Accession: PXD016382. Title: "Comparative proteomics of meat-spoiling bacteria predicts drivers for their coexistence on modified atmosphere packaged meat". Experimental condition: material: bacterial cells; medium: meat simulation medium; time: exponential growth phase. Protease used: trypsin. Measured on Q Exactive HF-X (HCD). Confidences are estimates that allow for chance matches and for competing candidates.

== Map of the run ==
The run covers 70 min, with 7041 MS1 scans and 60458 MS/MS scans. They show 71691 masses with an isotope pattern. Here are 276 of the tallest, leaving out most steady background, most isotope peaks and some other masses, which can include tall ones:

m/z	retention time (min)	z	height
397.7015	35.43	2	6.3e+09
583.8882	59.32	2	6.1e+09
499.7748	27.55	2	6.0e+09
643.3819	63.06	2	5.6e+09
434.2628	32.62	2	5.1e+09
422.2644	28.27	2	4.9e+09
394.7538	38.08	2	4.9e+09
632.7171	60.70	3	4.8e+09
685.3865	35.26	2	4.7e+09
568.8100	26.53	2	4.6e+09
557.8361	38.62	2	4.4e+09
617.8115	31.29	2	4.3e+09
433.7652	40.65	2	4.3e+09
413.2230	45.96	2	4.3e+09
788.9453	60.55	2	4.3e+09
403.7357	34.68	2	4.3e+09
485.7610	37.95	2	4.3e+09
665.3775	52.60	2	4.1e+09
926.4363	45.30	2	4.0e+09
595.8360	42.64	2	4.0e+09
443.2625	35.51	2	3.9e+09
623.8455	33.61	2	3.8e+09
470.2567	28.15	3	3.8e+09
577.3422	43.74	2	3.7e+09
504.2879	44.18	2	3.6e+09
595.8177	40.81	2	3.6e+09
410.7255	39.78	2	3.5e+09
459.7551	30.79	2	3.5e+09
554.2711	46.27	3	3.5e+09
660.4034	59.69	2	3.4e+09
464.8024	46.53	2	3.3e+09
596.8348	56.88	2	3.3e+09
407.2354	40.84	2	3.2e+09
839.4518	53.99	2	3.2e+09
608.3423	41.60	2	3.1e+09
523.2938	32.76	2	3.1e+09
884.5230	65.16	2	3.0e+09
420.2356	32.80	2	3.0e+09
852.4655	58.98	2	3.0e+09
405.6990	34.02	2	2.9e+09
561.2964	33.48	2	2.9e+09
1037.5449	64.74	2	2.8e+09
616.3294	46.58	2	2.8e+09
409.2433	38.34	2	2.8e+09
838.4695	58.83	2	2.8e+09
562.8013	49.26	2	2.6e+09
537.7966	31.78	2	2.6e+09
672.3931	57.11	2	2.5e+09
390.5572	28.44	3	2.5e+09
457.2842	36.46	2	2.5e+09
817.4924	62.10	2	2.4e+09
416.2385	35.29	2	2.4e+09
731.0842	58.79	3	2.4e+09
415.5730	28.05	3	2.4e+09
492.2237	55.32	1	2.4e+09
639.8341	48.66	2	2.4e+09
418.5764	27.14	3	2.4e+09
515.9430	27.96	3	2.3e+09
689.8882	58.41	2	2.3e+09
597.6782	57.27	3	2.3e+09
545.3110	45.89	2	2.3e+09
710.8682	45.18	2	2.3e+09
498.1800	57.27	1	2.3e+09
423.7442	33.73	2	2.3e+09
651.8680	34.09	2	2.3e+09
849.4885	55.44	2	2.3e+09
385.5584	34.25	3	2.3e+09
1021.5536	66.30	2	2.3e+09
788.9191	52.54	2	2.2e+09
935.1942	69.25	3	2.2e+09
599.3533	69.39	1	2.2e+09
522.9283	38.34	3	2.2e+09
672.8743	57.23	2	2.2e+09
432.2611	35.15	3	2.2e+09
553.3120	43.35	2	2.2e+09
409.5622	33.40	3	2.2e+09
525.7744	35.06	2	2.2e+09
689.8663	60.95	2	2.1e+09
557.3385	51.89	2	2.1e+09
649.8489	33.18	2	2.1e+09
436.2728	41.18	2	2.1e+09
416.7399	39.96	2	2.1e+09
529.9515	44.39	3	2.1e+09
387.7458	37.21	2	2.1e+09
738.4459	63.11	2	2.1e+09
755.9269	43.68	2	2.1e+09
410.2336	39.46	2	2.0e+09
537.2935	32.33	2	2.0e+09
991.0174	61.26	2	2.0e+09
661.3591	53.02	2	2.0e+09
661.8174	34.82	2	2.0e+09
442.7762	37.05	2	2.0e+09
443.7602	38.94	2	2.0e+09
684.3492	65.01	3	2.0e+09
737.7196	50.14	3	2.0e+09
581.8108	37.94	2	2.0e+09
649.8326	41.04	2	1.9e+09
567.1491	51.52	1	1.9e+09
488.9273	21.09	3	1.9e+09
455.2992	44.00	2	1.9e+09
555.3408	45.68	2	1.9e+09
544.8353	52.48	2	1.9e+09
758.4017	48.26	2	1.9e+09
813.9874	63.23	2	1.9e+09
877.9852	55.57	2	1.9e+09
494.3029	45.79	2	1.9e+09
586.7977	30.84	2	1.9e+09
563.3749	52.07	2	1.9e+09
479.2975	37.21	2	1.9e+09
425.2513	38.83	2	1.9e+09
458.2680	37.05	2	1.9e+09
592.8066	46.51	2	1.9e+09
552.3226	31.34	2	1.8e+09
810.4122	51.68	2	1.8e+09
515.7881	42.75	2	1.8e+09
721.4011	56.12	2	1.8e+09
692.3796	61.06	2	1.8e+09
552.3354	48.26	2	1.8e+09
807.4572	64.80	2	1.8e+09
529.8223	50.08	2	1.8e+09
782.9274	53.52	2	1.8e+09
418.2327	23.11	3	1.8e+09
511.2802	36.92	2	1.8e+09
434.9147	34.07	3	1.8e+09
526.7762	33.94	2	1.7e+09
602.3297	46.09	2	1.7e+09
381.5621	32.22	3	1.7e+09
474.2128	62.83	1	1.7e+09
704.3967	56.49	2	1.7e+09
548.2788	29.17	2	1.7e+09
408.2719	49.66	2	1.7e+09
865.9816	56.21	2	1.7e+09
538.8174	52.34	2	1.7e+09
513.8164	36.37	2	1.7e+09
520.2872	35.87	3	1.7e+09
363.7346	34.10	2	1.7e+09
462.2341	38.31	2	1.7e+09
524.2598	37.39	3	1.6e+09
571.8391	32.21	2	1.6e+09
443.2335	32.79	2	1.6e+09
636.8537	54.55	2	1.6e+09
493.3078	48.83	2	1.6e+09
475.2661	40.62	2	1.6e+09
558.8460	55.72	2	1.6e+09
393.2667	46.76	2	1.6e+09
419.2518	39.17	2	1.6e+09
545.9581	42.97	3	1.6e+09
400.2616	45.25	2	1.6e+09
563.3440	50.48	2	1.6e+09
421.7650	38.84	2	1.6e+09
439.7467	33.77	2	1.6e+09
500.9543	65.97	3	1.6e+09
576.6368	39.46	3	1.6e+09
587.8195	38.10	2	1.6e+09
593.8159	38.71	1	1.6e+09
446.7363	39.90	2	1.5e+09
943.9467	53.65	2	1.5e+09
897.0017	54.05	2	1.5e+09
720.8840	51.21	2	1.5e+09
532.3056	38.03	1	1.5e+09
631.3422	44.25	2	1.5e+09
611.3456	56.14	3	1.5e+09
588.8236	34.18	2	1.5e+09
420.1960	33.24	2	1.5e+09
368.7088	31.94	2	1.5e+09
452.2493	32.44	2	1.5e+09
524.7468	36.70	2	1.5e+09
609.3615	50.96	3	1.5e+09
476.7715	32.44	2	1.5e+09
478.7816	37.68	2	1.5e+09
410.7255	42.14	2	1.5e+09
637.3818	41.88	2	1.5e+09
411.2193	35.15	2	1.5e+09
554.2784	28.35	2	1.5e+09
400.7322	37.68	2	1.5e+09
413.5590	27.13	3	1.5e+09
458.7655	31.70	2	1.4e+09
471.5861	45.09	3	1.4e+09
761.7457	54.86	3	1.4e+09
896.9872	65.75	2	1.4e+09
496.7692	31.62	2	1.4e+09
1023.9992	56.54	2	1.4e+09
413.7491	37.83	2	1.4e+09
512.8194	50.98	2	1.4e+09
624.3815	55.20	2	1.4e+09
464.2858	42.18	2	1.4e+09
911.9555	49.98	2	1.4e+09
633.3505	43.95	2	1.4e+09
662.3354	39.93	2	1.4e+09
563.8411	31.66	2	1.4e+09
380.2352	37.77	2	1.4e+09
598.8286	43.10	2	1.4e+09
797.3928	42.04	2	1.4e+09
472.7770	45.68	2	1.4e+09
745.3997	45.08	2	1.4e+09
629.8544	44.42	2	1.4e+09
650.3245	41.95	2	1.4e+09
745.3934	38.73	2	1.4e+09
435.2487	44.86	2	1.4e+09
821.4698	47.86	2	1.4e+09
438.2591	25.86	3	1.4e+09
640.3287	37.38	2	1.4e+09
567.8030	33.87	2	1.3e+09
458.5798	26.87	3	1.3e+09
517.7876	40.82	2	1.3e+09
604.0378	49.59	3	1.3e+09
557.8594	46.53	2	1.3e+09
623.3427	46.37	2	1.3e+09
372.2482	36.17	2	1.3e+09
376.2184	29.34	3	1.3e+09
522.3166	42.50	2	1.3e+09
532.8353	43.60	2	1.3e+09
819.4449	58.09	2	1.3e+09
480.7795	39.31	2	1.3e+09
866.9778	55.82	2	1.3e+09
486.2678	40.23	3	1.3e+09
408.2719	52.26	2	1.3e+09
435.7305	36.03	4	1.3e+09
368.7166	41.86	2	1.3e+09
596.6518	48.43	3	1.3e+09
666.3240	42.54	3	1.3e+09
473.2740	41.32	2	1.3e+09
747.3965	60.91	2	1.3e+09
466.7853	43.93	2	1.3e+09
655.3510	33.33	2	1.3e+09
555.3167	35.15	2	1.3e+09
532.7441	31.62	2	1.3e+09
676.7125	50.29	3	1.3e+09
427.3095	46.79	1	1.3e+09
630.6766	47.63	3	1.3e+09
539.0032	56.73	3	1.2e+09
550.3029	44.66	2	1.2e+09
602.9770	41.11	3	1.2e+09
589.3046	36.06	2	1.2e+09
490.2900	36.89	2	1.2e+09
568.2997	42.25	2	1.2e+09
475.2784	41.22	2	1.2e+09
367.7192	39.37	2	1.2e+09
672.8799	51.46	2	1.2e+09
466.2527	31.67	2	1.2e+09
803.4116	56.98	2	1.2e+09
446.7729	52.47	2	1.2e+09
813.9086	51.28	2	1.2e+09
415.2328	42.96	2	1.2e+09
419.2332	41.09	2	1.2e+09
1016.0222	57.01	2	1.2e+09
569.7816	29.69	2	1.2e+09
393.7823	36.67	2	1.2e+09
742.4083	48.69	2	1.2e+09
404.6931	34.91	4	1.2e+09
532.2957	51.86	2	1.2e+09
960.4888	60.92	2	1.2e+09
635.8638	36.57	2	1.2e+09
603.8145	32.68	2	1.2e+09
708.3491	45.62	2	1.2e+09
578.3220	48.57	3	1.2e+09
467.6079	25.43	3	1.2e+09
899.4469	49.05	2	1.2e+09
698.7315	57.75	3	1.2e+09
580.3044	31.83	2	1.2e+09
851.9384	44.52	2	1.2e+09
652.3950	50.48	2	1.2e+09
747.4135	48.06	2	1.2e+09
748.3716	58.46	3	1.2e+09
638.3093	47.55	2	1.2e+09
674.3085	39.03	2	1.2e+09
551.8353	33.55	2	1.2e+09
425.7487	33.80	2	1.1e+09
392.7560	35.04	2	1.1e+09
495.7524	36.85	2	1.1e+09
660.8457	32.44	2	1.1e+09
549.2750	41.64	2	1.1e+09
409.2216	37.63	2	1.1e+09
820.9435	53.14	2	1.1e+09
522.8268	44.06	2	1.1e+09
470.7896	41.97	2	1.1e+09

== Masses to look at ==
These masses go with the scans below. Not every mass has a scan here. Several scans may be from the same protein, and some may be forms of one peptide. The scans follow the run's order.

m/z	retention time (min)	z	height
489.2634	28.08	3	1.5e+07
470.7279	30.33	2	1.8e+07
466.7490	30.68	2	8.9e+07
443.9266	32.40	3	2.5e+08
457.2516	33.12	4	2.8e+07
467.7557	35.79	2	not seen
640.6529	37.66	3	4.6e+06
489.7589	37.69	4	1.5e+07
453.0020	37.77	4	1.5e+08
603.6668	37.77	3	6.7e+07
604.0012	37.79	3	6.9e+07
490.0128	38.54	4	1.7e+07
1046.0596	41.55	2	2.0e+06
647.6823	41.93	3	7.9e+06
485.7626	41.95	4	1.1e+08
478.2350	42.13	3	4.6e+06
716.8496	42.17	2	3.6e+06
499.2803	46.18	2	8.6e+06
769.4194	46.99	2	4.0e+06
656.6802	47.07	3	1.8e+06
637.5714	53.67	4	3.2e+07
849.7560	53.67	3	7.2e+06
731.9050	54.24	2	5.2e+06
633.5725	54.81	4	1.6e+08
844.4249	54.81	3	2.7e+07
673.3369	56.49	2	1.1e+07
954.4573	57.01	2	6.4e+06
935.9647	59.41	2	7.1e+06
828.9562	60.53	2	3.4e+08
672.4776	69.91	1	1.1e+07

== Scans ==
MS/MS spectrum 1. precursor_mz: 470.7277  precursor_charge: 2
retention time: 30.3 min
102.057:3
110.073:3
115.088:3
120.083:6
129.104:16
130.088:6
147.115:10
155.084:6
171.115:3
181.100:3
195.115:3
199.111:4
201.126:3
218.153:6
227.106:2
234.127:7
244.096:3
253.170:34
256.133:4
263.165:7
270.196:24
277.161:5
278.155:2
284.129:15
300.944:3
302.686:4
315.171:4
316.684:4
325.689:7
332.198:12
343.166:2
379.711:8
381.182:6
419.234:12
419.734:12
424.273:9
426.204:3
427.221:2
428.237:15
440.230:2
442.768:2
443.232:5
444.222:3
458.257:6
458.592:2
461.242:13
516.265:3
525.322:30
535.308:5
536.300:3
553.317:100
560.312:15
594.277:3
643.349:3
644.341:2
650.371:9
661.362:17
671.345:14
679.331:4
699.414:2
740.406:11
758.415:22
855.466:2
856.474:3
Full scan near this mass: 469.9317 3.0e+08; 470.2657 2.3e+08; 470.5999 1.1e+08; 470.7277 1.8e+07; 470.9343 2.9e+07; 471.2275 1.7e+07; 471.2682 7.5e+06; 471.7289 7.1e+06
Matches:
* NFYTHMK, 0.90
Source protein: Magnesium transporter (BTBSAS_30075, A0A1D2K7D8)
Ions assigned: y1 147.115, y2 278.155, y4 516.265, y5 679.331, y1-NH3 130.088, a2 234.127, imm. H 110.073, imm. F 120.083

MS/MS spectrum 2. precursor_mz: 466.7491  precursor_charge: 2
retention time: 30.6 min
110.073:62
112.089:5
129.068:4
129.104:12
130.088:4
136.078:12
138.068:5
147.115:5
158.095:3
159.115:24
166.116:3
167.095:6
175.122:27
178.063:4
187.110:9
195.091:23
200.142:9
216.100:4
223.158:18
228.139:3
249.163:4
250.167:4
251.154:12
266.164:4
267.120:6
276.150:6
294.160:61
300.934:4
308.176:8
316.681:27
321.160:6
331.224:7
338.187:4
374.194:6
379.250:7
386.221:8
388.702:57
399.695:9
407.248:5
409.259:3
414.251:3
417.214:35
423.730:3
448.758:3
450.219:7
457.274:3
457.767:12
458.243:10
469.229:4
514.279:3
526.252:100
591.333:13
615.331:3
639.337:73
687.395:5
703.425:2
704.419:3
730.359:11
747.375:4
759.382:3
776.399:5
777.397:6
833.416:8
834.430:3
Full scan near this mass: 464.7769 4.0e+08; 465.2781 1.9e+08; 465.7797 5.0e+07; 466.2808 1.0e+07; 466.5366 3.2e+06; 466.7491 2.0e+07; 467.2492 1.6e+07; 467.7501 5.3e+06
Matches:
* VGHIGMYR, 0.99
Source protein: Uracil phosphoribosyltransferase (upp, A0A2X0SG18)
Ions assigned: y1 175.122, y2 338.187, y3 469.229, y4 526.252, y5 639.337, y6 776.399, y6²⁺ 388.702, y7 833.416, y7²⁺ 417.214, b3 294.160, b4 407.248, y1-NH3 158.095, y2-NH3 321.160, b3-H2O 276.150, a2 129.104, a3 266.164, a4 379.250, internal GH-CO 167.095, internal GH 195.091, internal HI-CO 223.158, internal HI 251.154, internal GHI 308.176, imm. H 110.073, imm. R-NH3 112.089, imm. Y 136.078

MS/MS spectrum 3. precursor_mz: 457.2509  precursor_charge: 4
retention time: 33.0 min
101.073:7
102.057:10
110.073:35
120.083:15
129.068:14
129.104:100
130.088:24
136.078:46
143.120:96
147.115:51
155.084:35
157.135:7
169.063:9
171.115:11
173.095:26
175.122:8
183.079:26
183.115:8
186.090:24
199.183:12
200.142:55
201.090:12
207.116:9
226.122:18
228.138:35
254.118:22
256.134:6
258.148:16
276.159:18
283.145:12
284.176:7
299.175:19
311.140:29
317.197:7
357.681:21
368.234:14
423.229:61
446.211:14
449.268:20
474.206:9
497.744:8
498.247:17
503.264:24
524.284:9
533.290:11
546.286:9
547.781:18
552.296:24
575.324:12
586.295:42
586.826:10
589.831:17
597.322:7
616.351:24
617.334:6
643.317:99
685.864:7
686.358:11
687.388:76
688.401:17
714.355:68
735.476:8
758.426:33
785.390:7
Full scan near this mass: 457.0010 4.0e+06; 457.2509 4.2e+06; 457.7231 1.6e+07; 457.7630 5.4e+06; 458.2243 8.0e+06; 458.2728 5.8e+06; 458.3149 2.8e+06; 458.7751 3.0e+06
Matches:
* GIGQVHVM(ox)DHPLIQHK isolated at M+1, 0.75
Source protein: Uracil phosphoribosyltransferase (upp, A0A2X0SG18), if the peptide is right
Ions assigned: y1 147.115, y2 284.176, y6²⁺ 368.234, y10²⁺ 617.334, y11²⁺ 685.864, y13³⁺ 533.290, y14³⁺ 552.296, b2 171.115, b3 228.138, y1-H2O 129.104, y1-NH3 130.088, a2 143.120, a3 200.142, internal IGQ 299.175, imm. Q 101.073, imm. H 110.073

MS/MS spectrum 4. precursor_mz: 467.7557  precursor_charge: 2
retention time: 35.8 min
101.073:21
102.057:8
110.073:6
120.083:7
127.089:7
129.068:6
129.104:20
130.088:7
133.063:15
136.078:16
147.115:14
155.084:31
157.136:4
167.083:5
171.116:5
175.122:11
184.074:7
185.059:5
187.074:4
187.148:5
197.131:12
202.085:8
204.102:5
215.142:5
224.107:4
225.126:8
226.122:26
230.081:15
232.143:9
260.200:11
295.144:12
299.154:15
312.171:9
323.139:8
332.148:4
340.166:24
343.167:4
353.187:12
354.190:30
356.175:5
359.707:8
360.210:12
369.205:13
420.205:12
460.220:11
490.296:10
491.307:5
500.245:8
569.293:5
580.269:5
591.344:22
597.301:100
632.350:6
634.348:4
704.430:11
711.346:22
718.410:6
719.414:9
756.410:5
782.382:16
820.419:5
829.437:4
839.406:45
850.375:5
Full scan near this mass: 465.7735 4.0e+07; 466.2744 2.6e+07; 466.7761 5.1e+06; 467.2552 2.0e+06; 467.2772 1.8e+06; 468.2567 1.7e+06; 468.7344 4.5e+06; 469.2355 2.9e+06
Matches:
* NDLTTEIK isolated at M+1, 0.80
Source protein: ROK family protein (CNY62_04645, A0A291KEU7), if the peptide is right
Ions assigned: y1 147.115, y2 260.200, y4 490.296, y5 591.344, y6 704.430, b2 230.081, b3 343.167, y1-H2O 129.104, y1-NH3 130.088, a2 202.085, imm. E 102.057

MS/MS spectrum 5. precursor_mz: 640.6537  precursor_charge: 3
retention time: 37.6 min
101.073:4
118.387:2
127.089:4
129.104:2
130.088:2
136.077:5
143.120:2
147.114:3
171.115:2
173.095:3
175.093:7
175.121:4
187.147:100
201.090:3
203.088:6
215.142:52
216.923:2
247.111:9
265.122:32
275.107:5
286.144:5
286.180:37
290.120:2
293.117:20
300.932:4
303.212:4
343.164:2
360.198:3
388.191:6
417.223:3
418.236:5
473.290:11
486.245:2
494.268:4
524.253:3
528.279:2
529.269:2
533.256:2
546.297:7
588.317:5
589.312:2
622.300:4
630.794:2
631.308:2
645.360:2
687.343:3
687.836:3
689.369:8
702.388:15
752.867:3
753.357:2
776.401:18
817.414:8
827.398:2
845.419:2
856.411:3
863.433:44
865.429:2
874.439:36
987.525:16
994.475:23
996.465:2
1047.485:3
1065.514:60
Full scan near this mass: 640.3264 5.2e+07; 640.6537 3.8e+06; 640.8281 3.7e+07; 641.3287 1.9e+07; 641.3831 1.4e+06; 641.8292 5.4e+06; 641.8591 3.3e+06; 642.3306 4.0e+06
Matches:
* AETLMLQTNTTHATC(cam)AR isolated at M+1, 0.45
Source protein: ROK family protein (CNY62_04645, A0A291KEU7), if the peptide is right
Ions assigned: y1 175.121, y11²⁺ 630.794, y12²⁺ 687.343, y13²⁺ 752.867, b2 201.090, a2 173.095, imm. Q 101.073

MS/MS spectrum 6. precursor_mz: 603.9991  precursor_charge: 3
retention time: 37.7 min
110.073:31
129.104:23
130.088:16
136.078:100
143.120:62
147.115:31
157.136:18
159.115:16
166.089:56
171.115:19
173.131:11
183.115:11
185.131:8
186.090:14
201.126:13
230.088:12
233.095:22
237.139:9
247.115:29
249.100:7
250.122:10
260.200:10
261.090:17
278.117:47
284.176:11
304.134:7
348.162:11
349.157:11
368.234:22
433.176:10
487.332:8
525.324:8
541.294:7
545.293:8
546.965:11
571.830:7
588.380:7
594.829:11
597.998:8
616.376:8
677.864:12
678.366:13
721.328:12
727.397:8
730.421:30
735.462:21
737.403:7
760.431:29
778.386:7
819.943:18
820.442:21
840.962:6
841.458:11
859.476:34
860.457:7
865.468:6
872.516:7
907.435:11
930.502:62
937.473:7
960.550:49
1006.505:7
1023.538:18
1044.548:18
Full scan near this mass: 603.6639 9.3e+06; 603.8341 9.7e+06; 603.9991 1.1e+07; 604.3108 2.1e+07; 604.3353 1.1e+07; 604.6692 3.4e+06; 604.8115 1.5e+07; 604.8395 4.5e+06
Matches:
* GIGQVHVMDHPLIQHK isolated at M+1, 0.99
Source protein: Uracil phosphoribosyltransferase (upp, A0A2X0SG18)
Ions assigned: y1 147.115, y2 284.176, y4 525.324, y6 735.462, y6²⁺ 368.234, y7 872.516, y11²⁺ 677.864, y12²⁺ 727.397, y14²⁺ 819.943, y14³⁺ 546.965, b2 171.115, b9 937.473, y1-H2O 129.104, y1-NH3 130.088, a2 143.120, imm. H 110.073, y11²⁺ iso1 678.366, y14²⁺ iso1 820.442

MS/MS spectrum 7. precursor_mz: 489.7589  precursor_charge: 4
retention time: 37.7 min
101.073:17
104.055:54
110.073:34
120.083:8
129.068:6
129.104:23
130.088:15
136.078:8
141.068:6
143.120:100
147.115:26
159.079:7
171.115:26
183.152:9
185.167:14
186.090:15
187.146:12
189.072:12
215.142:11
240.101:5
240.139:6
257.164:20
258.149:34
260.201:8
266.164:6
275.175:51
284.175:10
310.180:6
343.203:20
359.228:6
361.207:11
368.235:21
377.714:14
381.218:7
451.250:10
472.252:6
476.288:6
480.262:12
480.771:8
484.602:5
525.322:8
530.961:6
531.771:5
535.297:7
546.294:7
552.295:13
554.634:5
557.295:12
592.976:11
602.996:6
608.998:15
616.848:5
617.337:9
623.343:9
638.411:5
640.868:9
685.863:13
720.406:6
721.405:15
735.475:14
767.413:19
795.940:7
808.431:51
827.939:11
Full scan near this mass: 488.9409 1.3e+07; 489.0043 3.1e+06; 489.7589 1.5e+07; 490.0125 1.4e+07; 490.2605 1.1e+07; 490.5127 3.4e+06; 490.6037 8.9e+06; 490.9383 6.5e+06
Matches:
* MGIGQVHVM(ox)DHPLIQHK, 0.90
Source protein: Uracil phosphoribosyltransferase (upp, A0A2X0SG18)
Ions assigned: y1 147.115, y2 284.175, y4 525.322, y5 638.411, y6²⁺ 368.235, y10²⁺ 617.337, y11²⁺ 685.863, y14²⁺ 827.939, y14³⁺ 552.295, y16³⁺ 608.998, b2 189.072, y1-H2O 129.104, y1-NH3 130.088, y2-H2O 266.164, y14-CH4SO²⁺ 795.940, imm. Q 101.073, imm. M 104.055, imm. H 110.073

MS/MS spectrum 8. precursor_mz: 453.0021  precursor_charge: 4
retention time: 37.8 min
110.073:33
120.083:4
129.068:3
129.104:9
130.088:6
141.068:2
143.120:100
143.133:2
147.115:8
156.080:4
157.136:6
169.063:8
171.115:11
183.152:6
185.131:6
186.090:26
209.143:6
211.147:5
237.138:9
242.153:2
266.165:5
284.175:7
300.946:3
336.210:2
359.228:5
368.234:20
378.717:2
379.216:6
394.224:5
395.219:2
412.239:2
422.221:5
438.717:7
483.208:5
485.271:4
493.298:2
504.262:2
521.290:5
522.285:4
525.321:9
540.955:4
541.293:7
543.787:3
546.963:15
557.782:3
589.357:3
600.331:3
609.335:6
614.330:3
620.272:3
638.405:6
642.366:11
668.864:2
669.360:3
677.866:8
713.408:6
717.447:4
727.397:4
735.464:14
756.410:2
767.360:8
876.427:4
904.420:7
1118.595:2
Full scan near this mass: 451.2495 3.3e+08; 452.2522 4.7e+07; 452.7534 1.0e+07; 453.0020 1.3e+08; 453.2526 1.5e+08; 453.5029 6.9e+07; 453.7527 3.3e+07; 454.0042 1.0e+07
Against scan 7, this peptide measures about 147.03 Da lighter. Recurring here: that scan's y1, y2, y4, y5 and y6²⁺.
Matches:
* GIGQVHVMDHPLIQHK, 0.99
Source protein: Uracil phosphoribosyltransferase (upp, A0A2X0SG18)
Ions assigned: y1 147.115, y2 284.175, y3 412.239, y4 525.321, y5 638.405, y6 735.464, y6²⁺ 368.234, y9 1118.595, y10²⁺ 609.335, y11²⁺ 677.866, y12²⁺ 727.397, y12³⁺ 485.271, y14³⁺ 546.963, b2 171.115, y1-H2O 129.104, y1-NH3 130.088, y2-H2O 266.165, y3-H2O 394.224, y10-H2O²⁺ 600.331, y11-H2O²⁺ 668.864, a2 143.120, internal PL-CO 183.152, internal GQ 186.090, internal VH-CO 209.143, internal PL 211.147, internal VH 237.138, internal IQ 242.153, internal VHV 336.210, internal IQH 379.216, internal GQVH 422.221, internal HVMD 483.208, internal PLIQH 589.357, imm. H 110.073, y11-H2O²⁺ iso1 669.360

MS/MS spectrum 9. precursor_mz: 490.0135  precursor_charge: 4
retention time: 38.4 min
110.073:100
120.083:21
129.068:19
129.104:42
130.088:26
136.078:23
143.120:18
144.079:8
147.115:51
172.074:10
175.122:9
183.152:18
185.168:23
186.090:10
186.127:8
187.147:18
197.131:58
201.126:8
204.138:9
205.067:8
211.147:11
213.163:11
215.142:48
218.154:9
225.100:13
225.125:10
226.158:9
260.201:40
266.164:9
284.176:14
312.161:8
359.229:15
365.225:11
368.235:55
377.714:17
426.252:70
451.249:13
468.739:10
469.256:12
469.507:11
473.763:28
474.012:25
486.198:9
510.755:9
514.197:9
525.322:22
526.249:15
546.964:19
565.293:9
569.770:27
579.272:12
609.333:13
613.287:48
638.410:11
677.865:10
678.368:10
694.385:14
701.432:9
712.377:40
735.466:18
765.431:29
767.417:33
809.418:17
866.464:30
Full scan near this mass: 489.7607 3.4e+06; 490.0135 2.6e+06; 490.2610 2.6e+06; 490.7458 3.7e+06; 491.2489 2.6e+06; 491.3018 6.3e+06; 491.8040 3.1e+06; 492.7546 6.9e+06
Matches:
* M(ox)GIGQVHVMDHPLIQHK isolated at M+1, 0.98
Source protein: Uracil phosphoribosyltransferase (upp, A0A2X0SG18)
Ions assigned: y1 147.115, y2 284.176, y4 525.322, y5 638.410, y6 735.466, y6²⁺ 368.235, y10²⁺ 609.333, y11²⁺ 677.865, y14³⁺ 546.964, b2 205.067, y1-H2O 129.104, y1-NH3 130.088, y2-H2O 266.164, prec-CH4SO⁴⁺ 473.763, imm. H 110.073, prec-CH4SO⁴⁺ iso1 474.012, y11²⁺ iso1 678.368

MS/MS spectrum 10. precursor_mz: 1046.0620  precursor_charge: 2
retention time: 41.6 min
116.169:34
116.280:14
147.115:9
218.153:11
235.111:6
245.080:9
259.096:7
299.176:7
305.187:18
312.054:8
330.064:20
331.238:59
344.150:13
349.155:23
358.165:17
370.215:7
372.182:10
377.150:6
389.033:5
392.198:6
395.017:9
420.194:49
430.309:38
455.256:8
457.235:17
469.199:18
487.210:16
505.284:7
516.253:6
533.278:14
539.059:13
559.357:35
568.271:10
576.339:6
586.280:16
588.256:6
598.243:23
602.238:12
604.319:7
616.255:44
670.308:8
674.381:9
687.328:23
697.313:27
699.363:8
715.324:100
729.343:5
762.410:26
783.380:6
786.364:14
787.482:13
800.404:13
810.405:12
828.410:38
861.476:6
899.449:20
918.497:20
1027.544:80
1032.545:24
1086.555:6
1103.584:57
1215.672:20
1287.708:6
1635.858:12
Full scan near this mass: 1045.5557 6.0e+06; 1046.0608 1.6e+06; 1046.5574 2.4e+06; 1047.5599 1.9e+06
Matches: unidentified

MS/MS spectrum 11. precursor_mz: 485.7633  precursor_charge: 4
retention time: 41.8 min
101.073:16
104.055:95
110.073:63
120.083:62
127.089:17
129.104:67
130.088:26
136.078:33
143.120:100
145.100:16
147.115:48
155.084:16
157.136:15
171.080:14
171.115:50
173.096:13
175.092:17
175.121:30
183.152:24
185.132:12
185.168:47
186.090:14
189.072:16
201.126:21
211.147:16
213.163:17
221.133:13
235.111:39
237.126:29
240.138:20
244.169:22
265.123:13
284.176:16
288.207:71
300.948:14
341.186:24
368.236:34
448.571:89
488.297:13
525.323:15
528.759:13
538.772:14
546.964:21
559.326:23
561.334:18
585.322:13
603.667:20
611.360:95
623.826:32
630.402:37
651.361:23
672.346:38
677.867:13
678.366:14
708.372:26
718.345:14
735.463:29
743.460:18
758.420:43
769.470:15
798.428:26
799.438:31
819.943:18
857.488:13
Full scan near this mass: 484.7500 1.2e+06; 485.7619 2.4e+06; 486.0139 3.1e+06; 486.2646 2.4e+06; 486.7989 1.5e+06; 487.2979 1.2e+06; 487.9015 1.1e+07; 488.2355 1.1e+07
Compared with scan 7, the neutral mass is about 15.98 Da lighter. The peaks in common include scan 7's b2, y1, y2, y4 and y6²⁺. Shifted by that mass, divided by the ion's charge: that scan's y11²⁺ to 677.867, y14²⁺ to 819.943, y14³⁺ to 546.964, y16³⁺ to 603.667.
Matches:
* MGIGQVHVMDHPLIQHK, 0.99
Source protein: Uracil phosphoribosyltransferase (upp, A0A2X0SG18)
Ions assigned: y1 147.115, y2 284.176, y4 525.323, y6 735.463, y6²⁺ 368.236, y11²⁺ 677.867, y14²⁺ 819.943, y14³⁺ 546.964, y16³⁺ 603.667, b2 189.072, y1-H2O 129.104, y1-NH3 130.088, imm. Q 101.073, imm. M 104.055, imm. H 110.073, y11²⁺ iso1 678.366

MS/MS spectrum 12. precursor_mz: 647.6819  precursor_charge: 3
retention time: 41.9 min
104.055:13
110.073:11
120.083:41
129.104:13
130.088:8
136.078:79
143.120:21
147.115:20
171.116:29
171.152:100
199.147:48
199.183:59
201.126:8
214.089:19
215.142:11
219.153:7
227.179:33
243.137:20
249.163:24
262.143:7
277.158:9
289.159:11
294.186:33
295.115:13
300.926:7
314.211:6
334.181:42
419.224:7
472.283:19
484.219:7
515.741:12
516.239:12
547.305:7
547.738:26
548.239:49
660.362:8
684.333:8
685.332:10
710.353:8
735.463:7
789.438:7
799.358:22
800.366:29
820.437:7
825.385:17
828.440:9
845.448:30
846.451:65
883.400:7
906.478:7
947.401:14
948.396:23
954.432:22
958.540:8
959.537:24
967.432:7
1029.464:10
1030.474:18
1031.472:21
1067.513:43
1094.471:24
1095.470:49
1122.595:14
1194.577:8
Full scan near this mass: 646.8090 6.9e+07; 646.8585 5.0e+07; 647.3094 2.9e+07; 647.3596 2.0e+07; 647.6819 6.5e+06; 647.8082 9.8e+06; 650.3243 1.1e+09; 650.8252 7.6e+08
Matches:
* MGIGQVHVMDHPLIQHK isolated at M+1, 0.40
Source protein: Uracil phosphoribosyltransferase (upp, A0A2X0SG18), if the peptide is right
Ions assigned: y1 147.115, y6 735.463, y1-NH3 130.088, imm. M 104.055, imm. H 110.073

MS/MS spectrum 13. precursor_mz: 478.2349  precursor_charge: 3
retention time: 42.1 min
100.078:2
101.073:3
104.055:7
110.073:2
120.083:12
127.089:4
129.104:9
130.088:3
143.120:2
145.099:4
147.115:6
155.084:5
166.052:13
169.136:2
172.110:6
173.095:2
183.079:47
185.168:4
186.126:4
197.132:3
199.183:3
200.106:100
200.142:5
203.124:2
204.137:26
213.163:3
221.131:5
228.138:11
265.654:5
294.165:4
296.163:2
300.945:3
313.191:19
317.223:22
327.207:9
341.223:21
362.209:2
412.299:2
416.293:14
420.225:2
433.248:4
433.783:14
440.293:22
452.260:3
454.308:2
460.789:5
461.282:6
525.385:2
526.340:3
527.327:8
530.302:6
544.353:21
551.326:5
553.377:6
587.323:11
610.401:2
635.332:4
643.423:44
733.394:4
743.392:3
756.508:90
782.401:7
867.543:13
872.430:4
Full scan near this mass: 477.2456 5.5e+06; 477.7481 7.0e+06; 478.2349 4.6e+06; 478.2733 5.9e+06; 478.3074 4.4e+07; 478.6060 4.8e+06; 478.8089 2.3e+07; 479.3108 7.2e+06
Matches:
* MNAMLESFHQPK, 0.90
Source protein: ROK family protein (CNY62_04645, A0A291KEU7)
Ions assigned: y1 147.115, y6 743.392, y7 872.430, y1-NH3 130.088, imm. M 104.055, imm. H 110.073, imm. F 120.083

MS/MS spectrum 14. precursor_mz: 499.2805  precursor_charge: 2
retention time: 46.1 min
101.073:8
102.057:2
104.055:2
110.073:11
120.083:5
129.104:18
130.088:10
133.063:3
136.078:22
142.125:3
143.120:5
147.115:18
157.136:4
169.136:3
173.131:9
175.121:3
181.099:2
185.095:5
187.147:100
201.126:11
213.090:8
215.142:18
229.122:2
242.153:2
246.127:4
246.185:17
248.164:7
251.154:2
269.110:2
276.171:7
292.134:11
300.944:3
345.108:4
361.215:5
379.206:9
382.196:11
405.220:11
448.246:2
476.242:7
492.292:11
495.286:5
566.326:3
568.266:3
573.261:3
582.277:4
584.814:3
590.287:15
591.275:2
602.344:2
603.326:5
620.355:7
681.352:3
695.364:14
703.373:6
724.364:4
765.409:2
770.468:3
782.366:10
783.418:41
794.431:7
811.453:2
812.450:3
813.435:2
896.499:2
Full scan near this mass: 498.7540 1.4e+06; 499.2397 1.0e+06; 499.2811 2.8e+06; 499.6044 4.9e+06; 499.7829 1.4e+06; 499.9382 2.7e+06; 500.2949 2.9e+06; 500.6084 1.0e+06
Matches:
* TLYQLMTK, 0.99
Source protein: MarR family transcriptional regulator (BTBSAS_160051, A0A1D2LJZ3)
Ions assigned: y1 147.115, y2 248.164, y3 379.206, y4 492.292, y5 620.355, y6 783.418, y7 896.499, b2 215.142, y1-H2O 129.104, y1-NH3 130.088, y5-H2O 602.344, y5-NH3 603.326, y6-H2O 765.409, a2 187.147, internal QL 242.153, internal YQ 292.134, internal LYQ 405.220, imm. Q 101.073, imm. M 104.055, imm. Y 136.078
Probably mixed in: IMHIAEVLNNDVK, charge 3, m/z 499.28; its peaks: y2 246.185, y3 361.215, b3 382.196, b4 495.286, b6 695.364, b7 794.431

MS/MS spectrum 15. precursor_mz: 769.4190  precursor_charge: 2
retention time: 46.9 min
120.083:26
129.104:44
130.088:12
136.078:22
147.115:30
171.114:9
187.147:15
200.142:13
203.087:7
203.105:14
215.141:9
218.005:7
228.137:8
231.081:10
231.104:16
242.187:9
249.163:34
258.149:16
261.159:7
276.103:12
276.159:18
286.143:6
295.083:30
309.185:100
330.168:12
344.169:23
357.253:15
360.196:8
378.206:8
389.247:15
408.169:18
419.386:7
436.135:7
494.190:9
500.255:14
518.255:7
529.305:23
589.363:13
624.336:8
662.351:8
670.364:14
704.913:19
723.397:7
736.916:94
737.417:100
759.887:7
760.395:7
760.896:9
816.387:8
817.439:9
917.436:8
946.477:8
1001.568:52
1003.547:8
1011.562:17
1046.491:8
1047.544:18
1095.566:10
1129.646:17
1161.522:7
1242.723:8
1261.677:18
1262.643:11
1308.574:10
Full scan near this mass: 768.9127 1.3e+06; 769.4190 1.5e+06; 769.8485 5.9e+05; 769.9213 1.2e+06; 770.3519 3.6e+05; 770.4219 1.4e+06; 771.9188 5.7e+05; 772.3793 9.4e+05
Matches:
* YITLTESGEAIVNK, 0.99
Source protein: MarR family transcriptional regulator (BTBSAS_160051, A0A1D2LJZ3)
Ions assigned: y1 147.115, y2 261.159, y10 1047.544, y12 1261.677, b3 378.206, y1-H2O 129.104, y1-NH3 130.088, b3-H2O 360.196, a2 249.163, prec-NH3²⁺ 760.896, imm. Y 136.078

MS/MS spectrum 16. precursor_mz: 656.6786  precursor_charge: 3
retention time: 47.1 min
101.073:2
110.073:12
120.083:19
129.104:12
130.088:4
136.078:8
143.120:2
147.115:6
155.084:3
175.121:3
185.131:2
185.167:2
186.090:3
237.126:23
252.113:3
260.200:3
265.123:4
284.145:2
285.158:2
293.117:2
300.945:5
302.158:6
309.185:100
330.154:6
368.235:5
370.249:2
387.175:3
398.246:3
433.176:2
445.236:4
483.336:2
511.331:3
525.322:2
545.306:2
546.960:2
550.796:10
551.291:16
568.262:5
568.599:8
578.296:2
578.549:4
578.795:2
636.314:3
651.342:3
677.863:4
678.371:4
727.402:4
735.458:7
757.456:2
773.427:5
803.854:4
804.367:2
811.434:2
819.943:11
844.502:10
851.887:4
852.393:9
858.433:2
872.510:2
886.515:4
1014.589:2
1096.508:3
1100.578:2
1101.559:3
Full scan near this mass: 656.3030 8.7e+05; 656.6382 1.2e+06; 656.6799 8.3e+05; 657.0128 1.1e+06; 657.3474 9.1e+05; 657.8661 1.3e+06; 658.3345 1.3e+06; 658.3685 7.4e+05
Against scan 11, this peptide measures about 27.99 Da heavier. The peaks in common include scan 11's y1, y4, y6, y6²⁺, y11²⁺ and y14²⁺.
Matches:
* (fo)-MGIGQVHVMDHPLIQHK, 0.85
Source protein: Uracil phosphoribosyltransferase (upp, A0A2X0SG18)
Ions assigned: y1 147.115, y4 525.322, y6 735.458, y6²⁺ 368.235, y11²⁺ 677.863, y12²⁺ 727.402, y14²⁺ 819.943, b3 330.154, b4 387.175, b10 1096.508, y1-H2O 129.104, y1-NH3 130.088, y9-H2O 1100.578, y9-NH3 1101.559, y9-H2O²⁺ 550.796, y9-NH3²⁺ 551.291, y14-NH3²⁺ 811.434, a3 302.158, internal GQV 285.158, internal IGQV 398.246, imm. Q 101.073, imm. H 110.073, y11²⁺ iso1 678.371

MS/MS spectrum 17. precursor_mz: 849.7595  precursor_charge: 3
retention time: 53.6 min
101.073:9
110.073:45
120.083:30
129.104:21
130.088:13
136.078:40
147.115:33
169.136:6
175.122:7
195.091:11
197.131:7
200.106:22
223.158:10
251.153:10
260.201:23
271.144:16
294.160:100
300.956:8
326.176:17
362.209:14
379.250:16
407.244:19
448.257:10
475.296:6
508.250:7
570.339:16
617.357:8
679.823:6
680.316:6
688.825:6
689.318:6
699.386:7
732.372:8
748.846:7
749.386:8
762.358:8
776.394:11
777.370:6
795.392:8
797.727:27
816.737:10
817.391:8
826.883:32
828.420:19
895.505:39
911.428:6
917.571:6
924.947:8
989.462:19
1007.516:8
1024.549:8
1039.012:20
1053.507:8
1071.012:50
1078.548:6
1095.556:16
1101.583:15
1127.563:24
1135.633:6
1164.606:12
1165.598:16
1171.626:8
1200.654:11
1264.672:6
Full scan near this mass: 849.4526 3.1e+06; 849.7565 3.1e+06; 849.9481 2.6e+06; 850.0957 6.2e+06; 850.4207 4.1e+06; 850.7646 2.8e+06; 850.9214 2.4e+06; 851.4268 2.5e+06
Matches:
* VGHIGM(ox)YRDETTFEPVEYFIK, 0.90
Source protein: Uracil phosphoribosyltransferase (upp, A0A2X0SG18)
Ions assigned: y1 147.115, y2 260.201, y4 570.339, y5 699.386, y7 895.505, y7²⁺ 448.257, y8 1024.549, y9 1171.626, y17²⁺ 1071.012, y18²⁺ 1127.563, y19³⁺ 797.727, y20³⁺ 816.737, b3 294.160, b4 407.244, b12²⁺ 688.825, b13²⁺ 762.358, b14²⁺ 826.883, b16²⁺ 924.947, b17²⁺ 989.462, y1-NH3 130.088, y8-NH3 1007.516, y17-CH4SO²⁺ 1039.012, y18-CH4SO²⁺ 1095.556, b12-H2O²⁺ 679.823, b12-NH3²⁺ 680.316, a2 129.104, a4 379.250, prec-CH4SO³⁺ 828.420, internal PV-CO 169.136, internal GH 195.091, internal PV 197.131, internal HI-CO 223.158, internal HI 251.153, internal EPV 326.176, imm. H 110.073, imm. F 120.083, imm. Y 136.078

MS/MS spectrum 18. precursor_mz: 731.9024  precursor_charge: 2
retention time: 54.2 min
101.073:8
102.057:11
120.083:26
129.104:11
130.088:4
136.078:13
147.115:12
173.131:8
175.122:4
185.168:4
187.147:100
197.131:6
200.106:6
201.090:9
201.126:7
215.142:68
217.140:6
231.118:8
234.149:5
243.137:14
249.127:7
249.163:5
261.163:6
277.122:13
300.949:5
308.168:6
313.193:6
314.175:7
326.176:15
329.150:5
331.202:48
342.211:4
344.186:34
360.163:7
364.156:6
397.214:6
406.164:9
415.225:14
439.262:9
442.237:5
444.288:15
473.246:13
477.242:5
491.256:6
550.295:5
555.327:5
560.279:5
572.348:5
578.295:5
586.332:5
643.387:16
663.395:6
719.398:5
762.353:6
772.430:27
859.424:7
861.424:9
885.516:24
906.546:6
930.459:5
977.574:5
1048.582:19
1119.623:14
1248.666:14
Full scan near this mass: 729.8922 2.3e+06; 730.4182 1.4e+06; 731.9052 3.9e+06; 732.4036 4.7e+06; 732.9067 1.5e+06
Matches:
* TLEAYIEAQLPSK, 0.99
Source protein: ROK family protein (CNY62_04645, A0A291KEU7)
Ions assigned: y1 147.115, y2 234.149, y3 331.202, y4 444.288, y5 572.348, y6 643.387, y7 772.430, y8 885.516, y9 1048.582, y10 1119.623, y11 1248.666, b2 215.142, b3 344.186, b4 415.225, b5 578.295, y1-H2O 129.104, y1-NH3 130.088, y3-H2O 313.193, y3-NH3 314.175, y5-NH3 555.327, b2-H2O 197.131, b3-H2O 326.176, b4-H2O 397.214, b5-H2O 560.279, a2 187.147, a5 550.295, internal AQ 200.106, internal EA 201.090, internal LE 243.137, internal EAQ 329.150, internal EAY 364.156, internal IEAQ 442.237, internal LEAY 477.242, imm. Q 101.073, imm. E 102.057, imm. Y 136.078

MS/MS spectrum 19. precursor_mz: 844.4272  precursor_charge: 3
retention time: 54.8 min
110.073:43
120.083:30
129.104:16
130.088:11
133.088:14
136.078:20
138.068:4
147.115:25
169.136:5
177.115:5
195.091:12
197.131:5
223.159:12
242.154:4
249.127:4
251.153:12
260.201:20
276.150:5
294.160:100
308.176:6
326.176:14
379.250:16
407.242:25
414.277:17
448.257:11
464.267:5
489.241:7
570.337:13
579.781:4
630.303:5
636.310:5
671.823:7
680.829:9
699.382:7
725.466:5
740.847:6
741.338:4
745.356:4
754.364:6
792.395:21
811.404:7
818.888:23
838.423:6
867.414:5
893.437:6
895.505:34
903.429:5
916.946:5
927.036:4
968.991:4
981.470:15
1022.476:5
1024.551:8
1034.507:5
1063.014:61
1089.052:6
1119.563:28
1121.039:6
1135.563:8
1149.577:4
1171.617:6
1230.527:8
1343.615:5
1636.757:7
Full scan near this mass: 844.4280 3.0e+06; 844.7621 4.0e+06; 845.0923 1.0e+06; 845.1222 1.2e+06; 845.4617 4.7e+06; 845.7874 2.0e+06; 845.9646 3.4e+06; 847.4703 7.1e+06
Relative to scan 17, the neutral mass is about 16.00 Da lighter. Recurring here: that scan's y1, y2, y4, y5, y7, y7²⁺, y8 and y9. Shifted by that mass, divided by the ion's charge: scan 17's b12²⁺ to 680.829, b13²⁺ to 754.364, b14²⁺ to 818.888, b16²⁺ to 916.946, b17²⁺ to 981.470.
Matches:
* VGHIGMYRDETTFEPVEYFIK, 0.99
Source protein: Uracil phosphoribosyltransferase (upp, A0A2X0SG18)
Ions assigned: y1 147.115, y2 260.201, y4 570.337, y5 699.382, y7 895.505, y7²⁺ 448.257, y8 1024.551, y9 1171.617, y15²⁺ 968.991, y16²⁺ 1034.507, y17²⁺ 1063.014, y18²⁺ 1119.563, y19³⁺ 792.395, y20³⁺ 811.404, b3 294.160, b4 407.242, b5 464.267, b10²⁺ 579.781, b11²⁺ 630.303, b12²⁺ 680.829, b13²⁺ 754.364, b14 1636.757, b14²⁺ 818.888, b15²⁺ 867.414, b16²⁺ 916.946, b17²⁺ 981.470, y1-NH3 130.088, b3-H2O 276.150, b12-NH3 1343.615, b12-H2O²⁺ 671.823, b13-H2O²⁺ 745.356, a2 129.104, a4 379.250, prec-H2O³⁺ 838.423, internal PV-CO 169.136, internal GH 195.091, internal PV 197.131, internal HI-CO 223.159, internal TF 249.127, internal HI 251.153, internal GHI 308.176, internal EPV 326.176, internal PVEY 489.241, internal PVEYF 636.310, imm. H 110.073, imm. F 120.083, imm. Y 136.078

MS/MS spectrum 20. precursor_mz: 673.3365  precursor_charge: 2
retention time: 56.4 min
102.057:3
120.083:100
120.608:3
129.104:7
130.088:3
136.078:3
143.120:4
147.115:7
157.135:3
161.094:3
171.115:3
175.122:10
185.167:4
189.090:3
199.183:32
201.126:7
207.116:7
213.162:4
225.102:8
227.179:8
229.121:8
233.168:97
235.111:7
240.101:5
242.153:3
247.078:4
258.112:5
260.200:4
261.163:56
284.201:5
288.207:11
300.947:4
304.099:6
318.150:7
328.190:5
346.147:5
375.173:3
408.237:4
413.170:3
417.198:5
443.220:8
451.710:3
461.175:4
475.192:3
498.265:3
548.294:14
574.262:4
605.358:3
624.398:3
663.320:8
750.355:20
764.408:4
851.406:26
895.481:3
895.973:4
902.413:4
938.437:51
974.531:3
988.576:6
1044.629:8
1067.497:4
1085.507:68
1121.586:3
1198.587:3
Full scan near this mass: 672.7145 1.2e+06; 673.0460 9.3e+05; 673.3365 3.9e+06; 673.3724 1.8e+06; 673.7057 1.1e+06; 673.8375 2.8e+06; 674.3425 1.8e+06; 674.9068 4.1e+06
Matches:
* FLFSTSDMELR, 0.99
Source protein: ROK family protein (CNY62_04645, A0A291KEU7)
Ions assigned: y1 175.122, y2 288.207, y4 548.294, y5 663.320, y6 750.355, y7 851.406, y8 938.437, y9 1085.507, y10 1198.587, b2 261.163, b3 408.237, y7-H2O²⁺ 417.198, y9-H2O 1067.497, a2 233.168, internal ST-CO 161.094, internal ST 189.090, internal FS-CO 207.116, internal FS 235.111, internal DM 247.078, imm. E 102.057, imm. F 120.083

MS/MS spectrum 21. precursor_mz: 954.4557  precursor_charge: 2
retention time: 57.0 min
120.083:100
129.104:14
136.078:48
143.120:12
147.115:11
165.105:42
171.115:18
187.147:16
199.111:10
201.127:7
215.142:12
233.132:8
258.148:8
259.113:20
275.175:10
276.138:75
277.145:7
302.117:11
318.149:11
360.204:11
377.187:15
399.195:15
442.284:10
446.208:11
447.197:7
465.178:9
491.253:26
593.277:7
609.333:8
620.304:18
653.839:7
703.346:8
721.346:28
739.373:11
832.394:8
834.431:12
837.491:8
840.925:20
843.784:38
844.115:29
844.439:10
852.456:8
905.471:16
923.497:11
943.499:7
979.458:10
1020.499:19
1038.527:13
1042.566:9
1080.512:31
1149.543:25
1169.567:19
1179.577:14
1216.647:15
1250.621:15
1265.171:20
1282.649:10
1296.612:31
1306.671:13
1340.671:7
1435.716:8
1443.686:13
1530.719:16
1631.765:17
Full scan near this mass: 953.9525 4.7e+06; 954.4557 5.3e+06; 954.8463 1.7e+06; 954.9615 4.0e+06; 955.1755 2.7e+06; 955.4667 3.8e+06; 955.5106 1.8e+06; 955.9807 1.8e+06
Matches:
* FQTSFFEDALTESEQK isolated at M+1, 0.99
Source protein: MarR family transcriptional regulator (BTBSAS_160051, A0A1D2LJZ3)
Ions assigned: y1 147.115, y2 275.175, y4 491.253, y5 620.304, y6 721.346, y7 834.431, y8 905.471, y9 1020.499, y10 1149.543, y11 1296.612, y12 1443.686, y13 1530.719, y14 1631.765, b2 276.138, b3 377.187, y1-H2O 129.104, y2-NH3 258.148, b2-NH3 259.113, b4-H2O 446.208, b4-NH3 447.197, b5-H2O 593.277, imm. F 120.083

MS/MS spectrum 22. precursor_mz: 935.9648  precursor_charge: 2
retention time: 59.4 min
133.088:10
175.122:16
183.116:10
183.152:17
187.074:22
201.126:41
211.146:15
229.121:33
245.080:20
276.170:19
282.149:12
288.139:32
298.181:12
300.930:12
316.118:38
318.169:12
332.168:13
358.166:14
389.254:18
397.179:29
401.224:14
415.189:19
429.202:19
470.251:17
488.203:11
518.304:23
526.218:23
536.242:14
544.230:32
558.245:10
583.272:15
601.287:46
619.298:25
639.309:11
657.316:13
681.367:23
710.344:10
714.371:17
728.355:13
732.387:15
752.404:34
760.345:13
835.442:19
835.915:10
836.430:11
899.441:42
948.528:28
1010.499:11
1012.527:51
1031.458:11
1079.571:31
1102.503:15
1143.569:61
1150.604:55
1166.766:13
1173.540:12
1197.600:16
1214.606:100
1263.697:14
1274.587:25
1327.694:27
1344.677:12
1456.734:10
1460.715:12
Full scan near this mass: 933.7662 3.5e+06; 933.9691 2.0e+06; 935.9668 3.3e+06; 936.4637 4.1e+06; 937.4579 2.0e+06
Matches:
* EVADEIAMLM(ox)AYEITR, 0.99
Source protein: Uracil phosphoribosyltransferase (upp, A0A2X0SG18)
Ions assigned: y1 175.122, y2 276.170, y3 389.254, y4 518.304, y5 681.367, y6 752.404, y7 899.441, y8 1012.527, y9 1143.569, y10 1214.606, y11 1327.694, y12 1456.734, b2 229.121, b4 415.189, b5 544.230, b6 657.316, b7 728.355, y7-CH4SO 835.442, y8-CH4SO 948.528, y9-CH4SO 1079.571, y10-CH4SO 1150.604, y11-CH4SO 1263.697, b3-H2O 282.149, b4-H2O 397.179, b5-H2O 526.218, b6-H2O 639.309, b7-H2O 710.344, a2 201.126, internal AD 187.074, internal DE 245.080, internal ADE 316.118, internal LM(ox)A 332.168, internal DEI 358.166, internal ADEI 429.202
Probably mixed in: AEPLSVTAAEAAYGDMFK, charge 2, m/z 935.96; its peaks: y6 760.345, y9 1031.458, y10 1102.503, y11 1173.540, y12 1274.587

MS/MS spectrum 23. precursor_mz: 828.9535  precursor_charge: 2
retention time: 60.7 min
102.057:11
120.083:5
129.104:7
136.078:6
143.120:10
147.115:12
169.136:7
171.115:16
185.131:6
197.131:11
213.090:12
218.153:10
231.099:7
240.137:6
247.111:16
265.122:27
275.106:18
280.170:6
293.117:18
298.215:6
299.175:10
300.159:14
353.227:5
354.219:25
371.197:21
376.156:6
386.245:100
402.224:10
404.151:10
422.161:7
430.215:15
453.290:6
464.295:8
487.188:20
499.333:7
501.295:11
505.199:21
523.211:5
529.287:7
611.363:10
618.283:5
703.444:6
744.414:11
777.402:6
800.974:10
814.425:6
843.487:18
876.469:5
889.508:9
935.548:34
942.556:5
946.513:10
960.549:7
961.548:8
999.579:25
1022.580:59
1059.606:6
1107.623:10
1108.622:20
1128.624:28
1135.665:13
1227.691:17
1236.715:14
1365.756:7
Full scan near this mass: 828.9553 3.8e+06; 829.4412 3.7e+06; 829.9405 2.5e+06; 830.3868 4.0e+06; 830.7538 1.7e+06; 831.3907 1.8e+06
Matches:
* AGLGMVEGVVNMIPAAK, 0.99
Source protein: Uracil phosphoribosyltransferase (upp, A0A2X0SG18)
Ions assigned: y1 147.115, y2 218.153, y4 386.245, y5 499.333, y7 744.414, y8 843.487, y9 942.556, y10 999.579, y11 1128.624, y12 1227.691, b4 299.175, b5 430.215, b6 529.287, b9 814.425, y1-H2O 129.104, a5 402.224, a6 501.295, internal PAA 240.137, imm. E 102.057

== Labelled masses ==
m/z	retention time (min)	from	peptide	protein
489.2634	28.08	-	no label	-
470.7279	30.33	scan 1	NFYTHMK	Magnesium transporter (A0A1D2K7D8)
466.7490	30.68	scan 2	VGHIGMYR	upp
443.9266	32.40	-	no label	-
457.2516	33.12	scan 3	GIGQVHVM(ox)DHPLIQHK isolated at M+1 (uncertain)	upp, if the peptide is right
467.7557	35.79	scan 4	NDLTTEIK isolated at M+1 (uncertain)	ROK family protein (A0A291KEU7), if the peptide is right
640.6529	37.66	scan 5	AETLMLQTNTTHATC(cam)AR isolated at M+1 (only a guess)	ROK family protein (A0A291KEU7), if the peptide is right
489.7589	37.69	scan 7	MGIGQVHVM(ox)DHPLIQHK	upp
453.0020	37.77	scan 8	GIGQVHVMDHPLIQHK	upp
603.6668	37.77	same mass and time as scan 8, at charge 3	GIGQVHVMDHPLIQHK	upp
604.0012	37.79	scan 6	GIGQVHVMDHPLIQHK isolated at M+1	upp
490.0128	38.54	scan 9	M(ox)GIGQVHVMDHPLIQHK isolated at M+1	upp
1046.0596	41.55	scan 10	no label	-
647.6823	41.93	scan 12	MGIGQVHVMDHPLIQHK isolated at M+1 (only a guess)	upp, if the peptide is right
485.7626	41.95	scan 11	MGIGQVHVMDHPLIQHK	upp
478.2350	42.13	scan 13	MNAMLESFHQPK	ROK family protein (A0A291KEU7)
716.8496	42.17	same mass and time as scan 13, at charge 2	MNAMLESFHQPK	ROK family protein (A0A291KEU7)
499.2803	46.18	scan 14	TLYQLMTK	MarR family transcriptional regulator (A0A1D2LJZ3)
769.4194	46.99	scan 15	YITLTESGEAIVNK	MarR family transcriptional regulator (A0A1D2LJZ3)
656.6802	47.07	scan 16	(fo)-MGIGQVHVMDHPLIQHK	upp
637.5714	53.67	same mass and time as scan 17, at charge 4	VGHIGM(ox)YRDETTFEPVEYFIK	upp
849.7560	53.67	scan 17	VGHIGM(ox)YRDETTFEPVEYFIK	upp
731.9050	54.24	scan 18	TLEAYIEAQLPSK	ROK family protein (A0A291KEU7)
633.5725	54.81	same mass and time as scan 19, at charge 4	VGHIGMYRDETTFEPVEYFIK	upp
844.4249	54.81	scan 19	VGHIGMYRDETTFEPVEYFIK	upp
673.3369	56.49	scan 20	FLFSTSDMELR	ROK family protein (A0A291KEU7)
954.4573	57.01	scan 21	FQTSFFEDALTESEQK isolated at M+1	MarR family transcriptional regulator (A0A1D2LJZ3)
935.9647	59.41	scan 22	EVADEIAMLM(ox)AYEITR	upp
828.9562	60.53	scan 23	AGLGMVEGVVNMIPAAK	upp
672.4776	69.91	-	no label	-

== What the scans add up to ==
- Scans 2, 6, 7, 8, 9, 11, 16, 17, 19, 22 and 23: 6 peptides of Uracil phosphoribosyltransferase (upp, A0A2X0SG18). These scans cover residues 1-17, 33-48 and 82-119 of its 211 residues. Scans 3 and 12 may belong here too.
- Scans 13, 18 and 20: 3 peptides of ROK family protein (CNY62_04645, A0A291KEU7). These scans cover residues 1-12, 174-186 and 212-222 of its 399 residues. Scans 4 and 5 may belong here too.
- Scans 14, 15 and 21: 3 peptides of MarR family transcriptional regulator (BTBSAS_160051, A0A1D2LJZ3). These scans cover residues 90-103 and 111-134 of its 143 residues.